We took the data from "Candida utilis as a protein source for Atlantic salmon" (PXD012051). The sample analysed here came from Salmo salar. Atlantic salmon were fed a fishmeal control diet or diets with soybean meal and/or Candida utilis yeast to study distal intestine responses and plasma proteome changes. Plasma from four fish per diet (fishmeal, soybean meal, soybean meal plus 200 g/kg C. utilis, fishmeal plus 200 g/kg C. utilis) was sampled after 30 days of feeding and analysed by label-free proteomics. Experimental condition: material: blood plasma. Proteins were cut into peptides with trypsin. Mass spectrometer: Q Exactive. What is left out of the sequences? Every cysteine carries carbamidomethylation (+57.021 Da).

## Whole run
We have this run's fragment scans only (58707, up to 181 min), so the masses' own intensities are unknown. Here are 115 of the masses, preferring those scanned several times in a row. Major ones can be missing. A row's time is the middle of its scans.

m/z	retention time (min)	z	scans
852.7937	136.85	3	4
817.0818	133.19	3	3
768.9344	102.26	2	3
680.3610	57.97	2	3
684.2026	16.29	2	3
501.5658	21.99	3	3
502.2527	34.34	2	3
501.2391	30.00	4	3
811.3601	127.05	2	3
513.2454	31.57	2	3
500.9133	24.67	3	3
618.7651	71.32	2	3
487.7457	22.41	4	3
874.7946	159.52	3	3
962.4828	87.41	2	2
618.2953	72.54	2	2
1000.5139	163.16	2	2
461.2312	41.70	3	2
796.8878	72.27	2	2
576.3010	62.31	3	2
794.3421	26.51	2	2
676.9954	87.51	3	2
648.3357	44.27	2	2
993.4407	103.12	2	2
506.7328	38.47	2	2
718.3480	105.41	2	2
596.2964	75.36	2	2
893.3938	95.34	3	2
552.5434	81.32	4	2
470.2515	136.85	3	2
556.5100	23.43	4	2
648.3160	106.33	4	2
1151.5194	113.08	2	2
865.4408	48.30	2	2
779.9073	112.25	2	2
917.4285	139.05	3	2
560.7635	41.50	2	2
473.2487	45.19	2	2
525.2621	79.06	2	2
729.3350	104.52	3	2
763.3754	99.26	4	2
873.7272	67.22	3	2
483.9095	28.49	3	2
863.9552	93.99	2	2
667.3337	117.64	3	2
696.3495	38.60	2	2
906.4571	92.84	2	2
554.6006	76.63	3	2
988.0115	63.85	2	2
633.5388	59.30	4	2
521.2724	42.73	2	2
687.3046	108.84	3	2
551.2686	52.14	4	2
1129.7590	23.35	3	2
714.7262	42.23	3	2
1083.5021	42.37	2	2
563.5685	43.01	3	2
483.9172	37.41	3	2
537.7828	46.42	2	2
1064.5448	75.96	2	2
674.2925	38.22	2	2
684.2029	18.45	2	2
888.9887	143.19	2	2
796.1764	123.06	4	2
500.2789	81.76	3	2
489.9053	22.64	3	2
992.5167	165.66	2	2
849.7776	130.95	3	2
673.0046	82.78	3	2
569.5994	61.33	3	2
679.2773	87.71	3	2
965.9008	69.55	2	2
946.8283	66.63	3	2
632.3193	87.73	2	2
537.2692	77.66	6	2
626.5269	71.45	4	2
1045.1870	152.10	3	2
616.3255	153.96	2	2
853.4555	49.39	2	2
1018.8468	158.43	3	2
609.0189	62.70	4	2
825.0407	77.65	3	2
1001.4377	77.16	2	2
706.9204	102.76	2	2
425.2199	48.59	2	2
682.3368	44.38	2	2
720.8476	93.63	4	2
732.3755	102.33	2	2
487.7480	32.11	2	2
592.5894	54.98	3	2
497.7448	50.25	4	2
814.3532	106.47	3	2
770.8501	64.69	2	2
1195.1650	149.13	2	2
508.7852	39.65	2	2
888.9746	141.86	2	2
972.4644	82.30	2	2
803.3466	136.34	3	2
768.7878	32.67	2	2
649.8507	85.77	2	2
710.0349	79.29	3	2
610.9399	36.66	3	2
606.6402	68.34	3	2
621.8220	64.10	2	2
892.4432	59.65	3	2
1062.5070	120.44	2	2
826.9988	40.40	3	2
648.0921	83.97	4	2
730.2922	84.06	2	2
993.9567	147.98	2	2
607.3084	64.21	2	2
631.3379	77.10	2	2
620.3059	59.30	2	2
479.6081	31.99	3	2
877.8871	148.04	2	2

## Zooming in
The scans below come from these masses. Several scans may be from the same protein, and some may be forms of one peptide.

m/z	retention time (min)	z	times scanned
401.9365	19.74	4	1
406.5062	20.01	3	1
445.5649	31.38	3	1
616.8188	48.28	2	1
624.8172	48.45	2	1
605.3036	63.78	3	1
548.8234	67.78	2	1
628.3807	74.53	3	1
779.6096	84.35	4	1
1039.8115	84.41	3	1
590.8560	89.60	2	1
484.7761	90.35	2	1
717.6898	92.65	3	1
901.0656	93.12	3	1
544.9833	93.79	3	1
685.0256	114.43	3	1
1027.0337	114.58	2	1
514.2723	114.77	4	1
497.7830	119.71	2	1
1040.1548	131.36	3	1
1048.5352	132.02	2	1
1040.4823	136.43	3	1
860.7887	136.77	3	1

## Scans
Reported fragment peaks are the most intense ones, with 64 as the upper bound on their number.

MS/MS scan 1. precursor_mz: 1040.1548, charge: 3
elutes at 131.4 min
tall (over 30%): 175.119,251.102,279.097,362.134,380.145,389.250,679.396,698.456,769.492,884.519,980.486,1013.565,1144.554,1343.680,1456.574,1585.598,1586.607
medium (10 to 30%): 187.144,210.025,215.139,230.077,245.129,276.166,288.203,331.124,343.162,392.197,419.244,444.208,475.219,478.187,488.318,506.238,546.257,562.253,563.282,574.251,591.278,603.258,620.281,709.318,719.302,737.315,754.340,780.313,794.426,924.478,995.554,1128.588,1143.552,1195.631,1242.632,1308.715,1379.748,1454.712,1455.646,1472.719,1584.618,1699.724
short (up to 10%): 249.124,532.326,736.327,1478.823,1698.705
Ions assigned: 175.119 = y(1) +R; 276.166 = y(2) +T; 389.250 = y(3) +L; 488.318 = y(4) +V; 698.456 = y(6) +PI; 769.492 = y(7) +A; 884.519 = y(8) +D; 1013.565 = y(9) +E; 1128.588 = y(10) +D; 1242.632 = y(11) +N; 1343.680 = y(12) +T; 1472.719 = y(13) +E; 249.124 = b(2) +FT; 591.278 = b(5) +DNL; 754.340 = b(6) +Y; 995.554 = y(9)-H2O; 1454.712 = y(13)-H2O; 574.251 = b(5)-NH3; 736.327 = b(6)-H2O; 737.315 = b(6)-NH3; 563.282 = a(5); 187.144 = internal LT-CO; 215.139 = internal LT; 230.077 = internal DN; 245.129 = internal PF; 331.124 = internal TDN; 343.162 = internal DNL; 392.197 = internal PFF; 444.208 = internal TDNL; 506.238 = internal PFFN; 620.281 = internal PFFNN; 780.313 = internal PFFNNC
Plausible peptides:
#1 FTDNLYPFFNNCLETNDEDAPIVLTR | 99%
Source protein: Leucine-rich repeat-containing protein DDB_G0290503 isoform X1 (LOC106569441, A0ABM3CUI0)

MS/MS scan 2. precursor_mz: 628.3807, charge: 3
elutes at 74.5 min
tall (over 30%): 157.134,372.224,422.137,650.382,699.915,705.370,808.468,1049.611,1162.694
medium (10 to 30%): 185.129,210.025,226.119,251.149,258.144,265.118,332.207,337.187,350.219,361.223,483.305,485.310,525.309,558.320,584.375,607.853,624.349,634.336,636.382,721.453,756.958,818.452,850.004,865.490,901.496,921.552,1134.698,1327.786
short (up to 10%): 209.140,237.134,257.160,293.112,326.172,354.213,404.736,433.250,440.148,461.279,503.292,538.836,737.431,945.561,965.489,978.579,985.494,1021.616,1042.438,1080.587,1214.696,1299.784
Ions assigned: 372.224 = y(3) +PQK; 485.310 = y(4) +L; 584.375 = y(5) +V; 361.223 = y(6)++ +H; 850.004 = y(15)++; 185.129 = b(2) +AL; 483.305 = b(5) +AAR; 808.468 = b(8) +PLD; 404.736 = b(8)++; 921.552 = b(9) +I; 461.279 = b(9)++; 1049.611 = b(10) +Q; 525.309 = b(10)++; 1162.694 = b(11) +L; 650.382 = b(12)++ +H; 699.915 = b(13)++ +V; 257.160 = y(2)-H2O; 258.144 = y(2)-NH3; 354.213 = y(3)-H2O; 157.134 = a(2); 1021.616 = a(10); 1134.698 = a(11); 209.140 = internal HV-CO; 226.119 = internal PQ; 237.134 = internal HV; 251.149 = internal LH; 326.172 = internal PLD; 350.219 = internal LHV
Plausible peptides:
#1 ALAARPLDIQLHVLPQK | 99%
Source protein: Leucine-rich repeat-containing protein DDB_G0290503 isoform X1 (LOC106569441, A0ABM3CUI0)

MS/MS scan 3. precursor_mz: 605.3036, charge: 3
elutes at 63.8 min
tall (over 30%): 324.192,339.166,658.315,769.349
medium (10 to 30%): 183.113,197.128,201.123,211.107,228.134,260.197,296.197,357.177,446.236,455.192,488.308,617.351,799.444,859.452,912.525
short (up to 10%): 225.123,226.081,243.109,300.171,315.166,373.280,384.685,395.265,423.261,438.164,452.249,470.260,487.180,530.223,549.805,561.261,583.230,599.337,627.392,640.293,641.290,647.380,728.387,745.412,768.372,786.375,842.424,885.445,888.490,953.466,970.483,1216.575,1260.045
Ions assigned: 260.197 = y(2) +LK; 373.280 = y(3) +L; 488.308 = y(4) +D; 617.351 = y(5) +E; 745.412 = y(6) +Q; 859.452 = y(7) +N; 1216.575 = y(10) +NDQ; 357.177 = b(3) +EVQ; 470.260 = b(4) +L; 599.337 = y(5)-H2O; 300.171 = y(5)-H2O++; 728.387 = y(6)-NH3; 842.424 = y(7)-NH3; 970.483 = y(8)-NH3; 211.107 = b(2)-H2O; 339.166 = b(3)-H2O; 452.249 = b(4)-H2O; 201.123 = a(2); 487.180 = internal NQED
Plausible peptides:
#1 EVQLQNDQNQEDLLK | 99%
Source protein: Leucine-rich repeat-containing protein DDB_G0290503 isoform X1 (LOC106569441, A0ABM3CUI0)

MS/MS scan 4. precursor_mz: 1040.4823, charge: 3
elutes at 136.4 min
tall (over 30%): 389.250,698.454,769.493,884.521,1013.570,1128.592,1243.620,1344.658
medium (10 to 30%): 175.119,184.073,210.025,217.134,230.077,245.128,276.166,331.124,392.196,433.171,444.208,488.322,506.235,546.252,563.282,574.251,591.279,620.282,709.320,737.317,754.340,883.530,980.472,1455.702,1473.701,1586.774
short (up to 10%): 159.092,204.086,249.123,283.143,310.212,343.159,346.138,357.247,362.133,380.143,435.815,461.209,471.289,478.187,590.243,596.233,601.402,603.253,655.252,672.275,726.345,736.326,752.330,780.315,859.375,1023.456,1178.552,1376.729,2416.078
Relative to scan 1, this peptide measures about 0.98 Da heavier. Shared peaks include scan 1's y(2), y(3), y(4), y(6), y(7), y(8), y(9) and y(10). Moved by the same mass: that scan's y(11) to 1243.620, y(12) to 1344.658, y(13) to 1473.701.
Ions assigned: 175.119 = y(1) +R; 276.166 = y(2) +T; 389.250 = y(3) +L; 488.322 = y(4) +V; 601.402 = y(5) +I; 698.454 = y(6) +P; 769.493 = y(7) +A; 884.521 = y(8) +D; 1013.570 = y(9) +E; 1128.592 = y(10) +D; 1243.620 = y(11) +N[+0.9840]; 1344.658 = y(12) +T; 1473.701 = y(13) +E; 1586.774 = y(14) +L; 249.123 = b(2) +FT; 478.187 = b(4) +DN; 591.279 = b(5) +L; 754.340 = b(6) +Y; 471.289 = y(4)-NH3; 1455.702 = y(13)-H2O; 346.138 = b(3)-H2O; 574.251 = b(5)-NH3; 736.326 = b(6)-H2O; 737.317 = b(6)-NH3; 563.282 = a(5); 726.345 = a(6); 217.134 = internal PF-CO; 230.077 = internal DN; 245.128 = internal PF; 310.212 = internal PIV; 331.124 = internal TDN; 343.159 = internal DNL; 392.196 = internal PFF; 444.208 = internal TDNL; 506.235 = internal PFFN; 620.282 = internal PFFNN; 780.315 = internal PFFNNC
Plausible peptides:
#1 FTDNLYPFFNNCLETN[+0.9840]DEDAPIVLTR | 99%
Source protein: Leucine-rich repeat-containing protein DDB_G0290503 isoform X1 (LOC106569441, A0ABM3CUI0)

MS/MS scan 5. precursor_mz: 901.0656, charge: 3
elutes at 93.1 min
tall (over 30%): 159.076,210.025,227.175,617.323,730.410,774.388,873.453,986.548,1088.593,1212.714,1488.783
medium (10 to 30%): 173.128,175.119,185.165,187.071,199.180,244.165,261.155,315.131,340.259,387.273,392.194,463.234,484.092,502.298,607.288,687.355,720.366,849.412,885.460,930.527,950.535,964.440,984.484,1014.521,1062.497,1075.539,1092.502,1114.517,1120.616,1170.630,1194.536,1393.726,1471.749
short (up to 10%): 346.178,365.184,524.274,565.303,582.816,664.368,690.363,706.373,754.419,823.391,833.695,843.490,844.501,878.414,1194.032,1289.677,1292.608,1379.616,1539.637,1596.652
Ions assigned: 261.155 = y(2) +NK; 392.194 = y(3) +M; 463.234 = y(4) +A; 607.288 = y(6) +GS; 720.366 = y(7) +L; 849.412 = y(8) +E; 964.440 = y(9) +D; 1092.502 = y(10) +Q; 1292.608 = y(12) +SL; 1194.032 = y(21)++; 187.071 = b(2) +DA; 315.131 = b(3) +Q; 159.076 = a(2)
Plausible peptides:
#1 DAQCSGLQDRYDSLQDELGSAMNK | 90%
Source protein: Leucine-rich repeat-containing protein DDB_G0290503 isoform X1 (LOC106569441, A0ABM3CUI0)

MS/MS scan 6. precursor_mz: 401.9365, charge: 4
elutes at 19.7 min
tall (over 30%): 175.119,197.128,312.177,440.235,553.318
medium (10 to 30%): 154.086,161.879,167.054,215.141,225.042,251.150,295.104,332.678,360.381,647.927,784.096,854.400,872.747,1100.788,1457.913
Ions assigned: 175.119 = y(1) +R; 312.177 = y(2) +H; 440.235 = y(3) +Q; 553.318 = y(4) +I; 332.678 = y(5)-H2O++; 215.141 = a(2)
Plausible peptides:
#1 EIKM[+15.9949]ECDEIQHR isolated at M+1 | 90%
Source protein: Leucine-rich repeat-containing protein DDB_G0290503 isoform X1 (LOC106569441, A0ABM3CUI0)

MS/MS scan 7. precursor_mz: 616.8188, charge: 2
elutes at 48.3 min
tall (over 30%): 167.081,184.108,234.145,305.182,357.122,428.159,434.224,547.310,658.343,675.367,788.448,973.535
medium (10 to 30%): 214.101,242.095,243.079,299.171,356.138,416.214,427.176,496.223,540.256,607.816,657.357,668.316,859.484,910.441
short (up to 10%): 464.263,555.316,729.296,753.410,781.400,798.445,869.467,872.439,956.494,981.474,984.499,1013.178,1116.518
Ions assigned: 234.145 = y(2) +SK; 305.182 = y(3) +A; 434.224 = y(4) +E; 547.310 = y(5) +I; 675.367 = y(6) +Q; 788.448 = y(7) +I; 859.484 = y(8) +A; 973.535 = y(9) +N; 416.214 = y(4)-H2O; 657.357 = y(6)-H2O; 658.343 = y(6)-NH3; 956.494 = y(9)-NH3; 242.095 = b(2)-H2O; 243.079 = b(2)-NH3; 356.138 = b(3)-H2O; 357.122 = b(3)-NH3; 427.176 = b(4)-H2O; 428.159 = b(4)-NH3; 540.256 = b(5)-H2O; 668.316 = b(6)-H2O; 781.400 = b(7)-H2O; 910.441 = b(8)-H2O; 981.474 = b(9)-H2O; 607.816 = precursor-H2O++; 299.171 = internal NAI
Plausible peptides:
#1 QMNAIQIEASK | 99%
Source protein: Leucine-rich repeat-containing protein DDB_G0290503 isoform X1 (LOC106569441, A0ABM3CUI0)

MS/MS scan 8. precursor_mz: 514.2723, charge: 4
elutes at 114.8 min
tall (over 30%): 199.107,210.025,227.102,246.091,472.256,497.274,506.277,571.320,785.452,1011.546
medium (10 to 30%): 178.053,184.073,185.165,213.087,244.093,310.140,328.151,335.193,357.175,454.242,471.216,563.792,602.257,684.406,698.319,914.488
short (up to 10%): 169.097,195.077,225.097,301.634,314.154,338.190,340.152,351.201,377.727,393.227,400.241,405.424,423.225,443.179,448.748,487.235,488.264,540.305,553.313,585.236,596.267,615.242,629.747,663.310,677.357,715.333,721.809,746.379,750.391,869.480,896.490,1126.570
Ions assigned: 335.193 = y(3) +STK; 472.256 = y(4) +H; 571.320 = y(5) +V; 684.406 = y(6) +I; 785.452 = y(7) +T; 393.227 = y(7)++; 914.488 = y(8) +E; 1011.546 = y(9) +P; 506.277 = y(9)++; 1126.570 = y(10) +D; 563.792 = y(10)++; 246.091 = b(2) +MN; 487.235 = b(4) +LQ; 602.257 = b(5) +D; 715.333 = b(6) +L; 454.242 = y(4)-H2O; 553.313 = y(5)-H2O; 896.490 = y(8)-H2O; 448.748 = y(8)-H2O++; 497.274 = y(9)-H2O++; 585.236 = b(5)-NH3; 698.319 = b(6)-NH3; 199.107 = internal PE-CO; 213.087 = internal DP; 225.097 = internal HS; 227.102 = internal PE; 244.093 = internal QD; 310.140 = internal PET-H2O; 328.151 = internal PET; 357.175 = internal LQD; 443.179 = internal DPET; 540.305 = internal PETIV; 677.357 = internal PETIVH
Plausible peptides:
#1 MNLQDLLVDPETIVHSTK isolated at M+1 | 99%
Source protein: Leucine-rich repeat-containing protein DDB_G0290503 isoform X1 (LOC106569441, A0ABM3CUI0)

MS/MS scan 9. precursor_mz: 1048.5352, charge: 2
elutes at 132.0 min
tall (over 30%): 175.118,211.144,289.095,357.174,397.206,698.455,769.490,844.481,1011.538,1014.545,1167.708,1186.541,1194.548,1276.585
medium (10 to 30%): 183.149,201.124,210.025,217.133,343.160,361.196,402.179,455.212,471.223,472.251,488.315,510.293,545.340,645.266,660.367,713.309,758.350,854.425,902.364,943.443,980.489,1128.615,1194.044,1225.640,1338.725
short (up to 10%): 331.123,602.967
Ions assigned: 472.251 = y(4); 1011.538 = y(9); 1225.640 = y(11) +VD; 1338.725 = y(12) +L; 289.095 = b(2) +[+43.0058]-MN; 402.179 = b(3) +L; 645.266 = b(5) +QD; 758.350 = b(6) +L; 357.174 = internal LQD; 471.223 = internal NLQD
Plausible peptides:
#1 [+43.0058]-MNLQDLLVDPETIVHSTK | 35%
Source protein: Leucine-rich repeat-containing protein DDB_G0290503 isoform X1 (LOC106569441, A0ABM3CUI0), if the peptide is right

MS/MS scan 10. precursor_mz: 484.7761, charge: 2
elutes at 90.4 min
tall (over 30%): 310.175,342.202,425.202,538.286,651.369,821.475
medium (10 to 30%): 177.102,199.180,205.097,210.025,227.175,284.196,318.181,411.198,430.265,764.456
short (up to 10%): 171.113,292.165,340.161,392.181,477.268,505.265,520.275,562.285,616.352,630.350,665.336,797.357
Ions assigned: 310.175 = y(2) +YK; 425.202 = y(3) +D; 538.286 = y(4) +L; 651.369 = y(5) +L; 764.456 = y(6) +I; 821.475 = y(7) +G; 205.097 = b(2) +FG; 318.181 = b(3) +I; 292.165 = y(2)-H2O; 520.275 = y(4)-H2O; 177.102 = a(2); 171.113 = internal GI; 199.180 = internal IL-CO; 227.175 = internal IL; 284.196 = internal GIL; 342.202 = internal LLD; 392.181 = internal LDY; 505.265 = internal LLDY
Plausible peptides:
#1 FGILLDYK | 99%
Source protein: Leucine-rich repeat-containing protein DDB_G0290503 isoform X1 (LOC106569441, A0ABM3CUI0)

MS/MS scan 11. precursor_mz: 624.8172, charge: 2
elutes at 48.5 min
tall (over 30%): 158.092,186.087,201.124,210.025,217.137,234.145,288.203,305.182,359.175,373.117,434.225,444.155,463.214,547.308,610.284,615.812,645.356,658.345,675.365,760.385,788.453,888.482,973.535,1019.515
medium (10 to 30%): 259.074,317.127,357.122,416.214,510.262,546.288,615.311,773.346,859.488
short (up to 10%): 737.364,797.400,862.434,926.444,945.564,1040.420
Compared with scan 7, this peptide measures about 16.00 Da heavier. Recurring here: scan 7's y(2), y(3), y(4), y(5), y(6), y(7), y(8) and y(9).
Ions assigned: 234.145 = y(2) +SK; 305.182 = y(3) +A; 434.225 = y(4) +E; 547.308 = y(5) +I; 675.365 = y(6) +Q; 788.453 = y(7) +I; 859.488 = y(8) +A; 973.535 = y(9) +N; 416.214 = y(4)-H2O; 658.345 = y(6)-NH3; 259.074 = b(2)-NH3; 373.117 = b(3)-NH3; 444.155 = b(4)-NH3; 797.400 = b(7)-H2O; 926.444 = b(8)-H2O; 615.812 = precursor-H2O++; 158.092 = internal NA-CO; 186.087 = internal NA
Plausible peptides:
#1 QM[+15.9949]NAIQIEASK | 99%
Source protein: Leucine-rich repeat-containing protein DDB_G0290503 isoform X1 (LOC106569441, A0ABM3CUI0)

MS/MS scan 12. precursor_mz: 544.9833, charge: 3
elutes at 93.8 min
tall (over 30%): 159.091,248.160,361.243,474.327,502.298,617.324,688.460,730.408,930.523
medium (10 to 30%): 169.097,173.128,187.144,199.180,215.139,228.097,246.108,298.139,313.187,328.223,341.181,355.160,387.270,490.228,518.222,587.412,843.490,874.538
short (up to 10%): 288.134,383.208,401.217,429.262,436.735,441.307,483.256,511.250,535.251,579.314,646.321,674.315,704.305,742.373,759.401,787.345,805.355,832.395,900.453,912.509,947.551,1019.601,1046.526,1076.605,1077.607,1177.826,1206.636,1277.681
Ions assigned: 248.160 = y(2) +TK; 361.243 = y(3) +L; 474.327 = y(4) +I; 587.412 = y(5) +I; 688.460 = y(6) +T; 874.538 = y(7) +W; 759.401 = b(7); 1046.526 = b(9) +WT; 429.262 = y(7)-NH3++; 1076.605 = y(9)-H2O; 1206.636 = y(10)-NH3; 1277.681 = y(11)-NH3; 579.314 = b(6)-NH3; 742.373 = b(7)-NH3; 298.139 = internal PAE; 328.223 = internal TII; 355.160 = internal PAEG; 383.208 = internal WTI-H2O; 401.217 = internal WTI; 441.307 = internal TIIL; 518.222 = internal PAEGY; 704.305 = internal PAEGYW; 159.091 = imm. W; 1077.607 = y(9)-H2O isotope
Plausible peptides:
#1 LKPAEGYWTIILTK | 90%
Source protein: Leucine-rich repeat-containing protein DDB_G0290503 isoform X1 (LOC106569441, A0ABM3CUI0)
Likely co-fragmented peptide: SASILDDVLR [z=2] - 246.108 = b(3); 387.270 = y(3); 502.298 = y(4); 617.324 = y(5); 730.408 = y(6); 843.490 = y(7); 930.523 = y(8)

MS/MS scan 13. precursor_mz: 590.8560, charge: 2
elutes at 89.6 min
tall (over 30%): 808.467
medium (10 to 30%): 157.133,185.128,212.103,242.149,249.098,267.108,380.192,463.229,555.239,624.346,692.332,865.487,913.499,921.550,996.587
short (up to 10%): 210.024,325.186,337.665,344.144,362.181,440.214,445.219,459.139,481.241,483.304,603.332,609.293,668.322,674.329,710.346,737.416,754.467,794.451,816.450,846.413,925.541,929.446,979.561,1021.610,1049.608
Compared with scan 2, the neutral mass is about 702.42 Da lighter. Shared peaks include that scan's b(2), b(5), b(8), b(9) and b(10).
Ions assigned: 925.541 = y(8); 996.587 = y(9) +A; 185.128 = b(2) +AL; 483.304 = b(5) +AAR; 808.467 = b(8) +PLD; 921.550 = b(9) +I; 1049.608 = b(10) +Q; 242.149 = y(2)-H2O; 979.561 = y(9)-NH3; 157.133 = a(2); 1021.610 = a(10)
Plausible peptides:
#1 ALAARPLDIQL | 99%
Source protein: Leucine-rich repeat-containing protein DDB_G0290503 isoform X1 (LOC106569441, A0ABM3CUI0)

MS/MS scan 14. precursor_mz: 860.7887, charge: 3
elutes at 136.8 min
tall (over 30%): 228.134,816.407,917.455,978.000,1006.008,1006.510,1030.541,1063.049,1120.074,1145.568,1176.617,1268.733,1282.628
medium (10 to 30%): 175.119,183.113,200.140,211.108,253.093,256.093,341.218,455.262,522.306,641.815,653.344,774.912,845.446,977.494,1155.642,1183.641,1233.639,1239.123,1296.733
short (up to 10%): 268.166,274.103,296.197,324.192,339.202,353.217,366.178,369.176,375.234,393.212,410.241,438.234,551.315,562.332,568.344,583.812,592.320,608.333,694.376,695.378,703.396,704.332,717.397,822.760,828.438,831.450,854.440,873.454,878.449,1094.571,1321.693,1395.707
Ions assigned: 175.119 = y(1) +R; 831.450 = y(7); 1030.541 = y(9) +QA; 1120.074 = y(20)++; 1176.617 = y(21)++ +L; 1233.639 = y(22)++ +N; 822.760 = y(22)+++; 228.134 = b(2) +LN; 341.218 = b(3) +L; 211.108 = b(2)-NH3; 324.192 = b(3)-NH3; 200.140 = a(2)
Plausible peptides:
#1 LNLEPLARTVQENAQAWVNSLGR isolated at M+1 | 70%
Source protein: Dynein axonemal heavy chain 10 (dnah10, A0A1S3PEP0), if the peptide is right

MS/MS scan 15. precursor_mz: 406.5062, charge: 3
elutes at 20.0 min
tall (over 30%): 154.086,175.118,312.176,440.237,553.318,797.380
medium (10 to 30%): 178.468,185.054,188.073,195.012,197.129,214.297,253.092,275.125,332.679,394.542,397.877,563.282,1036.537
Ions assigned: 175.118 = y(1) +R; 312.176 = y(2) +H; 440.237 = y(3) +Q; 553.318 = y(4) +I; 797.380 = y(6) +DE; 332.679 = y(5)-H2O++
Plausible peptides:
#1 MECDEIQHR | 99%
Source protein: Leucine-rich repeat-containing protein DDB_G0290503 isoform X1 (LOC106569441, A0ABM3CUI0)

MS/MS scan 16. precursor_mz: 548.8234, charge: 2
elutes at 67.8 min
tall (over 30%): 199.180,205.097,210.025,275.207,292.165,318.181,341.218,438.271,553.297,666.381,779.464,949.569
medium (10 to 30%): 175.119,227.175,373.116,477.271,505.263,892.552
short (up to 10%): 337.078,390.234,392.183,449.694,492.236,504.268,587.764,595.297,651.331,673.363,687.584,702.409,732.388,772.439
Against scan 10, this peptide measures about 128.09 Da heavier. Shared peaks include that scan's b(2) and b(3). Shifted by that mass: that scan's y(2) to 438.271 (y(3) here), y(3) to 553.297 (y(4) here), y(4) to 666.381 (y(5) here), y(5) to 779.464 (y(6) here), y(6) to 892.552 (y(7) here).
Ions assigned: 275.207 = y(2) +KK; 438.271 = y(3) +Y; 553.297 = y(4) +D; 666.381 = y(5) +L; 779.464 = y(6) +L; 390.234 = y(6)++; 892.552 = y(7) +I; 949.569 = y(8) +G; 205.097 = b(2) +FG; 318.181 = b(3) +I; 199.180 = internal IL-CO; 227.175 = internal IL; 292.165 = internal YK; 392.183 = internal LDY; 505.263 = internal LLDY
Plausible peptides:
#1 FGILLDYKK | 99%
Source protein: Leucine-rich repeat-containing protein DDB_G0290503 isoform X1 (LOC106569441, A0ABM3CUI0)

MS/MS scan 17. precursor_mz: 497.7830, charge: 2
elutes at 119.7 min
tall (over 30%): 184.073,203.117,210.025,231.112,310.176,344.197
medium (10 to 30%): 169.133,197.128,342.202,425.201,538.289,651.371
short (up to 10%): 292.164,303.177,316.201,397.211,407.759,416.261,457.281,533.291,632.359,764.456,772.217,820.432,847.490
Relative to scan 10, this peptide measures about 26.01 Da heavier. Shared peaks include that scan's y(2), y(3), y(4), y(5) and y(6). Shifted by that mass: that scan's b(2) to 231.112, b(3) to 344.197.
Ions assigned: 310.176 = y(2) +YK; 425.201 = y(3) +D; 538.289 = y(4) +L; 651.371 = y(5) +L; 764.456 = y(6) +I; 231.112 = b(2) +[+26.0157]-FG; 344.197 = b(3) +I; 457.281 = b(4) +L; 292.164 = y(2)-H2O; 203.117 = a(2); 316.201 = a(3); 342.202 = internal LLD
Plausible peptides:
#1 [+26.0157]-FGILLDYK | 75%
Source protein: Leucine-rich repeat-containing protein DDB_G0290503 isoform X1 (LOC106569441, A0ABM3CUI0), if the peptide is right

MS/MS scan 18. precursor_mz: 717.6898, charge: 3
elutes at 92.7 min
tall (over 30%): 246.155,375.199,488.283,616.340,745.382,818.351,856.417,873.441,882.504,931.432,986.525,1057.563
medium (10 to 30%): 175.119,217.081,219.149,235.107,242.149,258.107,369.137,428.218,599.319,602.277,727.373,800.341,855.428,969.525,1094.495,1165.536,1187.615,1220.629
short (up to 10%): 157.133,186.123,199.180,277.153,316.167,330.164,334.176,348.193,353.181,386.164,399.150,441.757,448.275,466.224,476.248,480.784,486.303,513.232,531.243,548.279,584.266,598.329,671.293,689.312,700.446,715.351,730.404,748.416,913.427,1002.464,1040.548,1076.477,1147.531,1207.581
Ions assigned: 175.119 = y(1) +R; 246.155 = y(2) +A; 375.199 = y(3) +E; 488.283 = y(4) +L; 616.340 = y(5) +Q; 745.382 = y(6) +E; 873.441 = y(7) +Q; 986.525 = y(8) +L; 1057.563 = y(9) +A; 1220.629 = y(10) +Y; 186.123 = b(2) +GK; 531.243 = b(5) +DET; 602.277 = b(6) +A; 689.312 = b(7) +S; 818.351 = b(8) +E; 931.432 = b(9) +I; 466.224 = b(9)++; 1094.495 = b(10) +Y; 1165.536 = b(11) +A; 598.329 = y(5)-H2O; 599.319 = y(5)-NH3; 727.373 = y(6)-H2O; 855.428 = y(7)-H2O; 856.417 = y(7)-NH3; 428.218 = y(7)-H2O++; 513.232 = b(5)-H2O; 584.266 = b(6)-H2O; 671.293 = b(7)-H2O; 800.341 = b(8)-H2O; 913.427 = b(9)-H2O; 1147.531 = b(11)-H2O; 217.081 = internal SE; 235.107 = internal YA; 242.149 = internal LQ; 258.107 = internal QE; 277.153 = internal IY; 330.164 = internal SEI; 348.193 = internal IYA; 386.164 = internal QEQ; 476.248 = internal YALQ
Plausible peptides:
#1 GKDETASEIYALQEQLEAR | 99%
Source protein: Leucine-rich repeat-containing protein DDB_G0290503 isoform X1 (LOC106569441, A0ABM3CUI0)

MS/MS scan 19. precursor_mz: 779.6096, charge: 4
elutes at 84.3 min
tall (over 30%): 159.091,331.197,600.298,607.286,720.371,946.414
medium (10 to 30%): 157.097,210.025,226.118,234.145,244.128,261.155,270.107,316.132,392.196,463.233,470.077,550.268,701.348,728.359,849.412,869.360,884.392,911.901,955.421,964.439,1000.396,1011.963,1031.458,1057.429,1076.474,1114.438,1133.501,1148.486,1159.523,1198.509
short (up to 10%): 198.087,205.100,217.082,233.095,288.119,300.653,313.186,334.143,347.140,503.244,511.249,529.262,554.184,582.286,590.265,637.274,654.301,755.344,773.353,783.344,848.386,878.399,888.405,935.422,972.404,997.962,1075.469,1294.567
Ions assigned: 261.155 = y(2) +NK; 392.196 = y(3) +M; 463.233 = y(4) +A; 550.268 = y(5) +S; 607.286 = y(6) +G; 720.371 = y(7) +L; 849.412 = y(8) +E; 964.439 = y(9) +D; 529.262 = b(5); 600.298 = b(6) +A; 300.653 = b(6)++; 728.359 = b(7) +Q; 911.901 = b(16)++; 955.421 = b(17)++ +S; 1011.963 = b(18)++ +L; 1133.501 = b(20)++ +QD; 244.128 = y(2)-NH3; 590.265 = y(6)-NH3; 1075.469 = y(10)-NH3; 511.249 = b(5)-H2O; 582.286 = b(6)-H2O; 347.140 = internal GSAM; 1076.474 = y(10)-NH3 isotope
Plausible peptides:
#1 LGDKDAQCSGLQDRYDSLQDELGSAMNK isolated at M+1 | 98%
Source protein: Leucine-rich repeat-containing protein DDB_G0290503 isoform X1 (LOC106569441, A0ABM3CUI0)

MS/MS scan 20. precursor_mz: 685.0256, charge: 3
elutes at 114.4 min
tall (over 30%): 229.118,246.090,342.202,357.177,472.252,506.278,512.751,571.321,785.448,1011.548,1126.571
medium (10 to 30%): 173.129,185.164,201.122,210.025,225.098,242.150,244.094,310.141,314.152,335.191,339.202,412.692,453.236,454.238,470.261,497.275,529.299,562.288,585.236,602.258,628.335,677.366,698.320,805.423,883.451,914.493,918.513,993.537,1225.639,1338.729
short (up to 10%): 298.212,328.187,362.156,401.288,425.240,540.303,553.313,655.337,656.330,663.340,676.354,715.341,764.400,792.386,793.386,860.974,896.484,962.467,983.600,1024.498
Ions assigned: 335.191 = y(3) +STK; 472.252 = y(4) +H; 571.321 = y(5) +V; 785.448 = y(7) +TI; 914.493 = y(8) +E; 1011.548 = y(9) +P; 506.278 = y(9)++; 1126.571 = y(10) +D; 1225.639 = y(11) +V; 1338.729 = y(12) +L; 246.090 = b(2) +MN; 602.258 = b(5) +LQD; 715.341 = b(6) +L; 454.238 = y(4)-H2O; 553.313 = y(5)-H2O; 896.484 = y(8)-H2O; 993.537 = y(9)-H2O; 497.275 = y(9)-H2O++; 585.236 = b(5)-NH3; 698.320 = b(6)-NH3; 1024.498 = b(9)-H2O; 201.122 = internal DL-CO; 225.098 = internal HS; 229.118 = internal DL; 242.150 = internal LQ; 244.094 = internal QD; 328.187 = internal LVD; 342.202 = internal DLL; 357.177 = internal LQD; 425.240 = internal LVDP; 470.261 = internal LQDL; 540.303 = internal PETIV
Plausible peptides:
#1 MNLQDLLVDPETIVHSTK | 99%
Source protein: Leucine-rich repeat-containing protein DDB_G0290503 isoform X1 (LOC106569441, A0ABM3CUI0)

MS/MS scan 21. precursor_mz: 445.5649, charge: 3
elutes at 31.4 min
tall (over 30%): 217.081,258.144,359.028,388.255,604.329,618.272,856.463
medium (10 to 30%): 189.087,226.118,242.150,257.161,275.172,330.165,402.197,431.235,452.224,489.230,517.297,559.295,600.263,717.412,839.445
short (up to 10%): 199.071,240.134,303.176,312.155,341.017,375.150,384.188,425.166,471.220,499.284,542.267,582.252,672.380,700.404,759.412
Ions assigned: 275.172 = y(2) +QK; 388.255 = y(3) +I; 517.297 = y(4) +E; 604.329 = y(5) +S; 717.412 = y(6) +I; 402.197 = b(4); 489.230 = b(5) +S; 618.272 = b(6) +E; 257.161 = y(2)-H2O; 258.144 = y(2)-NH3; 499.284 = y(4)-H2O; 226.118 = b(2)-H2O; 384.188 = b(4)-H2O; 471.220 = b(5)-H2O; 600.263 = b(6)-H2O; 189.087 = internal SE-CO; 199.071 = internal SE-H2O; 217.081 = internal SE; 242.150 = internal IQ; 312.155 = internal SEI-H2O; 330.165 = internal SEI; 375.150 = internal SASE
Plausible peptides:
#1 DKSASEISEIQK | 99%
Source protein: Leucine-rich repeat-containing protein DDB_G0290503 isoform X1 (LOC106569441, A0ABM3CUI0)
Likely co-fragmented peptide: DKAHVVFKPSLQQQR [z=4] - 303.176 = y(2); 431.235 = y(3); 452.224 = b(4); 559.295 = y(4); 672.380 = y(5); 759.412 = y(6); 856.463 = y(7)

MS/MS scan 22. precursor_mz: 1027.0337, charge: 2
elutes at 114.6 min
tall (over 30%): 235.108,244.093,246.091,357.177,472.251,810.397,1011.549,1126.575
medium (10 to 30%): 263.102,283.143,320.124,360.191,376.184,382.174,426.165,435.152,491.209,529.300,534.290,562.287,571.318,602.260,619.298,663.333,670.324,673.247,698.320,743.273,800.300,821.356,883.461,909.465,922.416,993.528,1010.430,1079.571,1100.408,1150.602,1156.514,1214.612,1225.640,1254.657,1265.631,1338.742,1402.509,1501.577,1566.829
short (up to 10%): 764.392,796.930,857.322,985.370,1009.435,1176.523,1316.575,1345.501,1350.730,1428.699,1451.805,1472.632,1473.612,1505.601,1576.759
Same neutral mass as scan 20, in a different charge state and at about the same time. Recurring here: that scan's b(2), b(5), y(4), y(5), y(9), y(10), y(11) and y(12).
Ions assigned: 472.251 = y(4); 571.318 = y(5) +V; 1011.549 = y(9); 1126.575 = y(10) +D; 1225.640 = y(11) +V; 1338.742 = y(12) +L; 1451.805 = y(13) +L; 1566.829 = y(14) +D; 246.091 = b(2) +MN; 602.260 = b(5) +LQD; 993.528 = y(9)-H2O; 698.320 = b(6)-NH3; 357.177 = internal LQD
Plausible peptides:
#1 MNLQDLLVDPETIVHSTK | 99%
Source protein: Leucine-rich repeat-containing protein DDB_G0290503 isoform X1 (LOC106569441, A0ABM3CUI0)

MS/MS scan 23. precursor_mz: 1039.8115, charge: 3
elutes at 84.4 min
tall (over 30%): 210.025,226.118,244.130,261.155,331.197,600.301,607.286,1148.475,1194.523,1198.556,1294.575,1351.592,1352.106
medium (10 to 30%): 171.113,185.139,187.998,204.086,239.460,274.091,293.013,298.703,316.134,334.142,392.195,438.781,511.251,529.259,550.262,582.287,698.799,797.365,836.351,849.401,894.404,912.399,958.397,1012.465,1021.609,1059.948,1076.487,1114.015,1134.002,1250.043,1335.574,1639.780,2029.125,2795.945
Ions assigned: 261.155 = y(2) +NK; 392.195 = y(3) +M; 550.262 = y(5) +SA; 607.286 = y(6) +G; 849.401 = y(8) +EL; 1194.523 = y(21)++; 1351.592 = y(24)++ +DAQ; 171.113 = b(2) +LG; 529.259 = b(5) +DKD; 600.301 = b(6) +A; 912.399 = b(16)++; 1012.465 = b(18)++ +SL; 1076.487 = b(19)++ +Q; 1134.002 = b(20)++ +D; 244.130 = y(2)-NH3; 1250.043 = y(22)-NH3++; 511.251 = b(5)-H2O; 582.287 = b(6)-H2O; 958.397 = b(9)-NH3
Plausible peptides:
#1 LGDKDAQCSGLQ[+0.9840]DRYDSLQDELGSAMNK isolated at M+2 | 50%
#2 LGDKDAQ[+0.9840]CSGLQDRYDSLQDELGSAMNK isolated at M+2 | 40%
Source protein: Leucine-rich repeat-containing protein DDB_G0290503 isoform X1 (LOC106569441, A0ABM3CUI0)

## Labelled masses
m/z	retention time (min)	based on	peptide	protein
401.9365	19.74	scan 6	EIKM[+15.9949]ECDEIQHR isolated at M+1	Leucine-rich repeat-containing protein DDB_G0290503 isoform X1 (A0ABM3CUI0)
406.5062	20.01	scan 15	MECDEIQHR	Leucine-rich repeat-containing protein DDB_G0290503 isoform X1 (A0ABM3CUI0)
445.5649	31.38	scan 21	DKSASEISEIQK	Leucine-rich repeat-containing protein DDB_G0290503 isoform X1 (A0ABM3CUI0)
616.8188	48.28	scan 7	QMNAIQIEASK	Leucine-rich repeat-containing protein DDB_G0290503 isoform X1 (A0ABM3CUI0)
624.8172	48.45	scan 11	QM[+15.9949]NAIQIEASK	Leucine-rich repeat-containing protein DDB_G0290503 isoform X1 (A0ABM3CUI0)
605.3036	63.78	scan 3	EVQLQNDQNQEDLLK	Leucine-rich repeat-containing protein DDB_G0290503 isoform X1 (A0ABM3CUI0)
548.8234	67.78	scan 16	FGILLDYKK	Leucine-rich repeat-containing protein DDB_G0290503 isoform X1 (A0ABM3CUI0)
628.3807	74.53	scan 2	ALAARPLDIQLHVLPQK	Leucine-rich repeat-containing protein DDB_G0290503 isoform X1 (A0ABM3CUI0)
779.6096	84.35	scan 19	LGDKDAQCSGLQDRYDSLQDELGSAMNK isolated at M+1	Leucine-rich repeat-containing protein DDB_G0290503 isoform X1 (A0ABM3CUI0)
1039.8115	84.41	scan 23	LGDKDAQCSGLQ[+0.9840]DRYDSLQDELGSAMNK isolated at M+2 (uncertain)	Leucine-rich repeat-containing protein DDB_G0290503 isoform X1 (A0ABM3CUI0)
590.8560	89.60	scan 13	ALAARPLDIQL	Leucine-rich repeat-containing protein DDB_G0290503 isoform X1 (A0ABM3CUI0)
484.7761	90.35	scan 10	FGILLDYK	Leucine-rich repeat-containing protein DDB_G0290503 isoform X1 (A0ABM3CUI0)
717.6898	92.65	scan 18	GKDETASEIYALQEQLEAR	Leucine-rich repeat-containing protein DDB_G0290503 isoform X1 (A0ABM3CUI0)
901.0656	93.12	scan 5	DAQCSGLQDRYDSLQDELGSAMNK	Leucine-rich repeat-containing protein DDB_G0290503 isoform X1 (A0ABM3CUI0)
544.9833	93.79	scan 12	LKPAEGYWTIILTK	Leucine-rich repeat-containing protein DDB_G0290503 isoform X1 (A0ABM3CUI0)
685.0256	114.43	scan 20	MNLQDLLVDPETIVHSTK	Leucine-rich repeat-containing protein DDB_G0290503 isoform X1 (A0ABM3CUI0)
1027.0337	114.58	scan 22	MNLQDLLVDPETIVHSTK	Leucine-rich repeat-containing protein DDB_G0290503 isoform X1 (A0ABM3CUI0)
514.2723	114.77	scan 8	MNLQDLLVDPETIVHSTK isolated at M+1	Leucine-rich repeat-containing protein DDB_G0290503 isoform X1 (A0ABM3CUI0)
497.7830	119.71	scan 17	[+26.0157]-FGILLDYK (uncertain)	Leucine-rich repeat-containing protein DDB_G0290503 isoform X1 (A0ABM3CUI0), if the peptide is right
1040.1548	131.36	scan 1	FTDNLYPFFNNCLETNDEDAPIVLTR	Leucine-rich repeat-containing protein DDB_G0290503 isoform X1 (A0ABM3CUI0)
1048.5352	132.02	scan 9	[+43.0058]-MNLQDLLVDPETIVHSTK (only a guess)	Leucine-rich repeat-containing protein DDB_G0290503 isoform X1 (A0ABM3CUI0), if the peptide is right
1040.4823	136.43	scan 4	FTDNLYPFFNNCLETN[+0.9840]DEDAPIVLTR	Leucine-rich repeat-containing protein DDB_G0290503 isoform X1 (A0ABM3CUI0)
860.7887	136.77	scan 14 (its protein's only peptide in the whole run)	LNLEPLARTVQENAQAWVNSLGR isolated at M+1 (uncertain)	dnah10, if the peptide is right (rests on one peptide)

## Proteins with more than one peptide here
- Scans 1, 2, 3, 4, 5, 6, 7, 8, 10, 11, 12, 13, 15, 16, 18, 19, 20, 21, 22 and 23: 15 peptides of Leucine-rich repeat-containing protein DDB_G0290503 isoform X1 (LOC106569441, A0ABM3CUI0). These scans cover residues 1359-1388, 1406-1433, 2014-2025, 2050-2061, 2064-2078, 2123-2140, 2223-2236, 2242-2267 and 2289-2314 of its 2322 residues. Scans 9 and 17 may belong here too.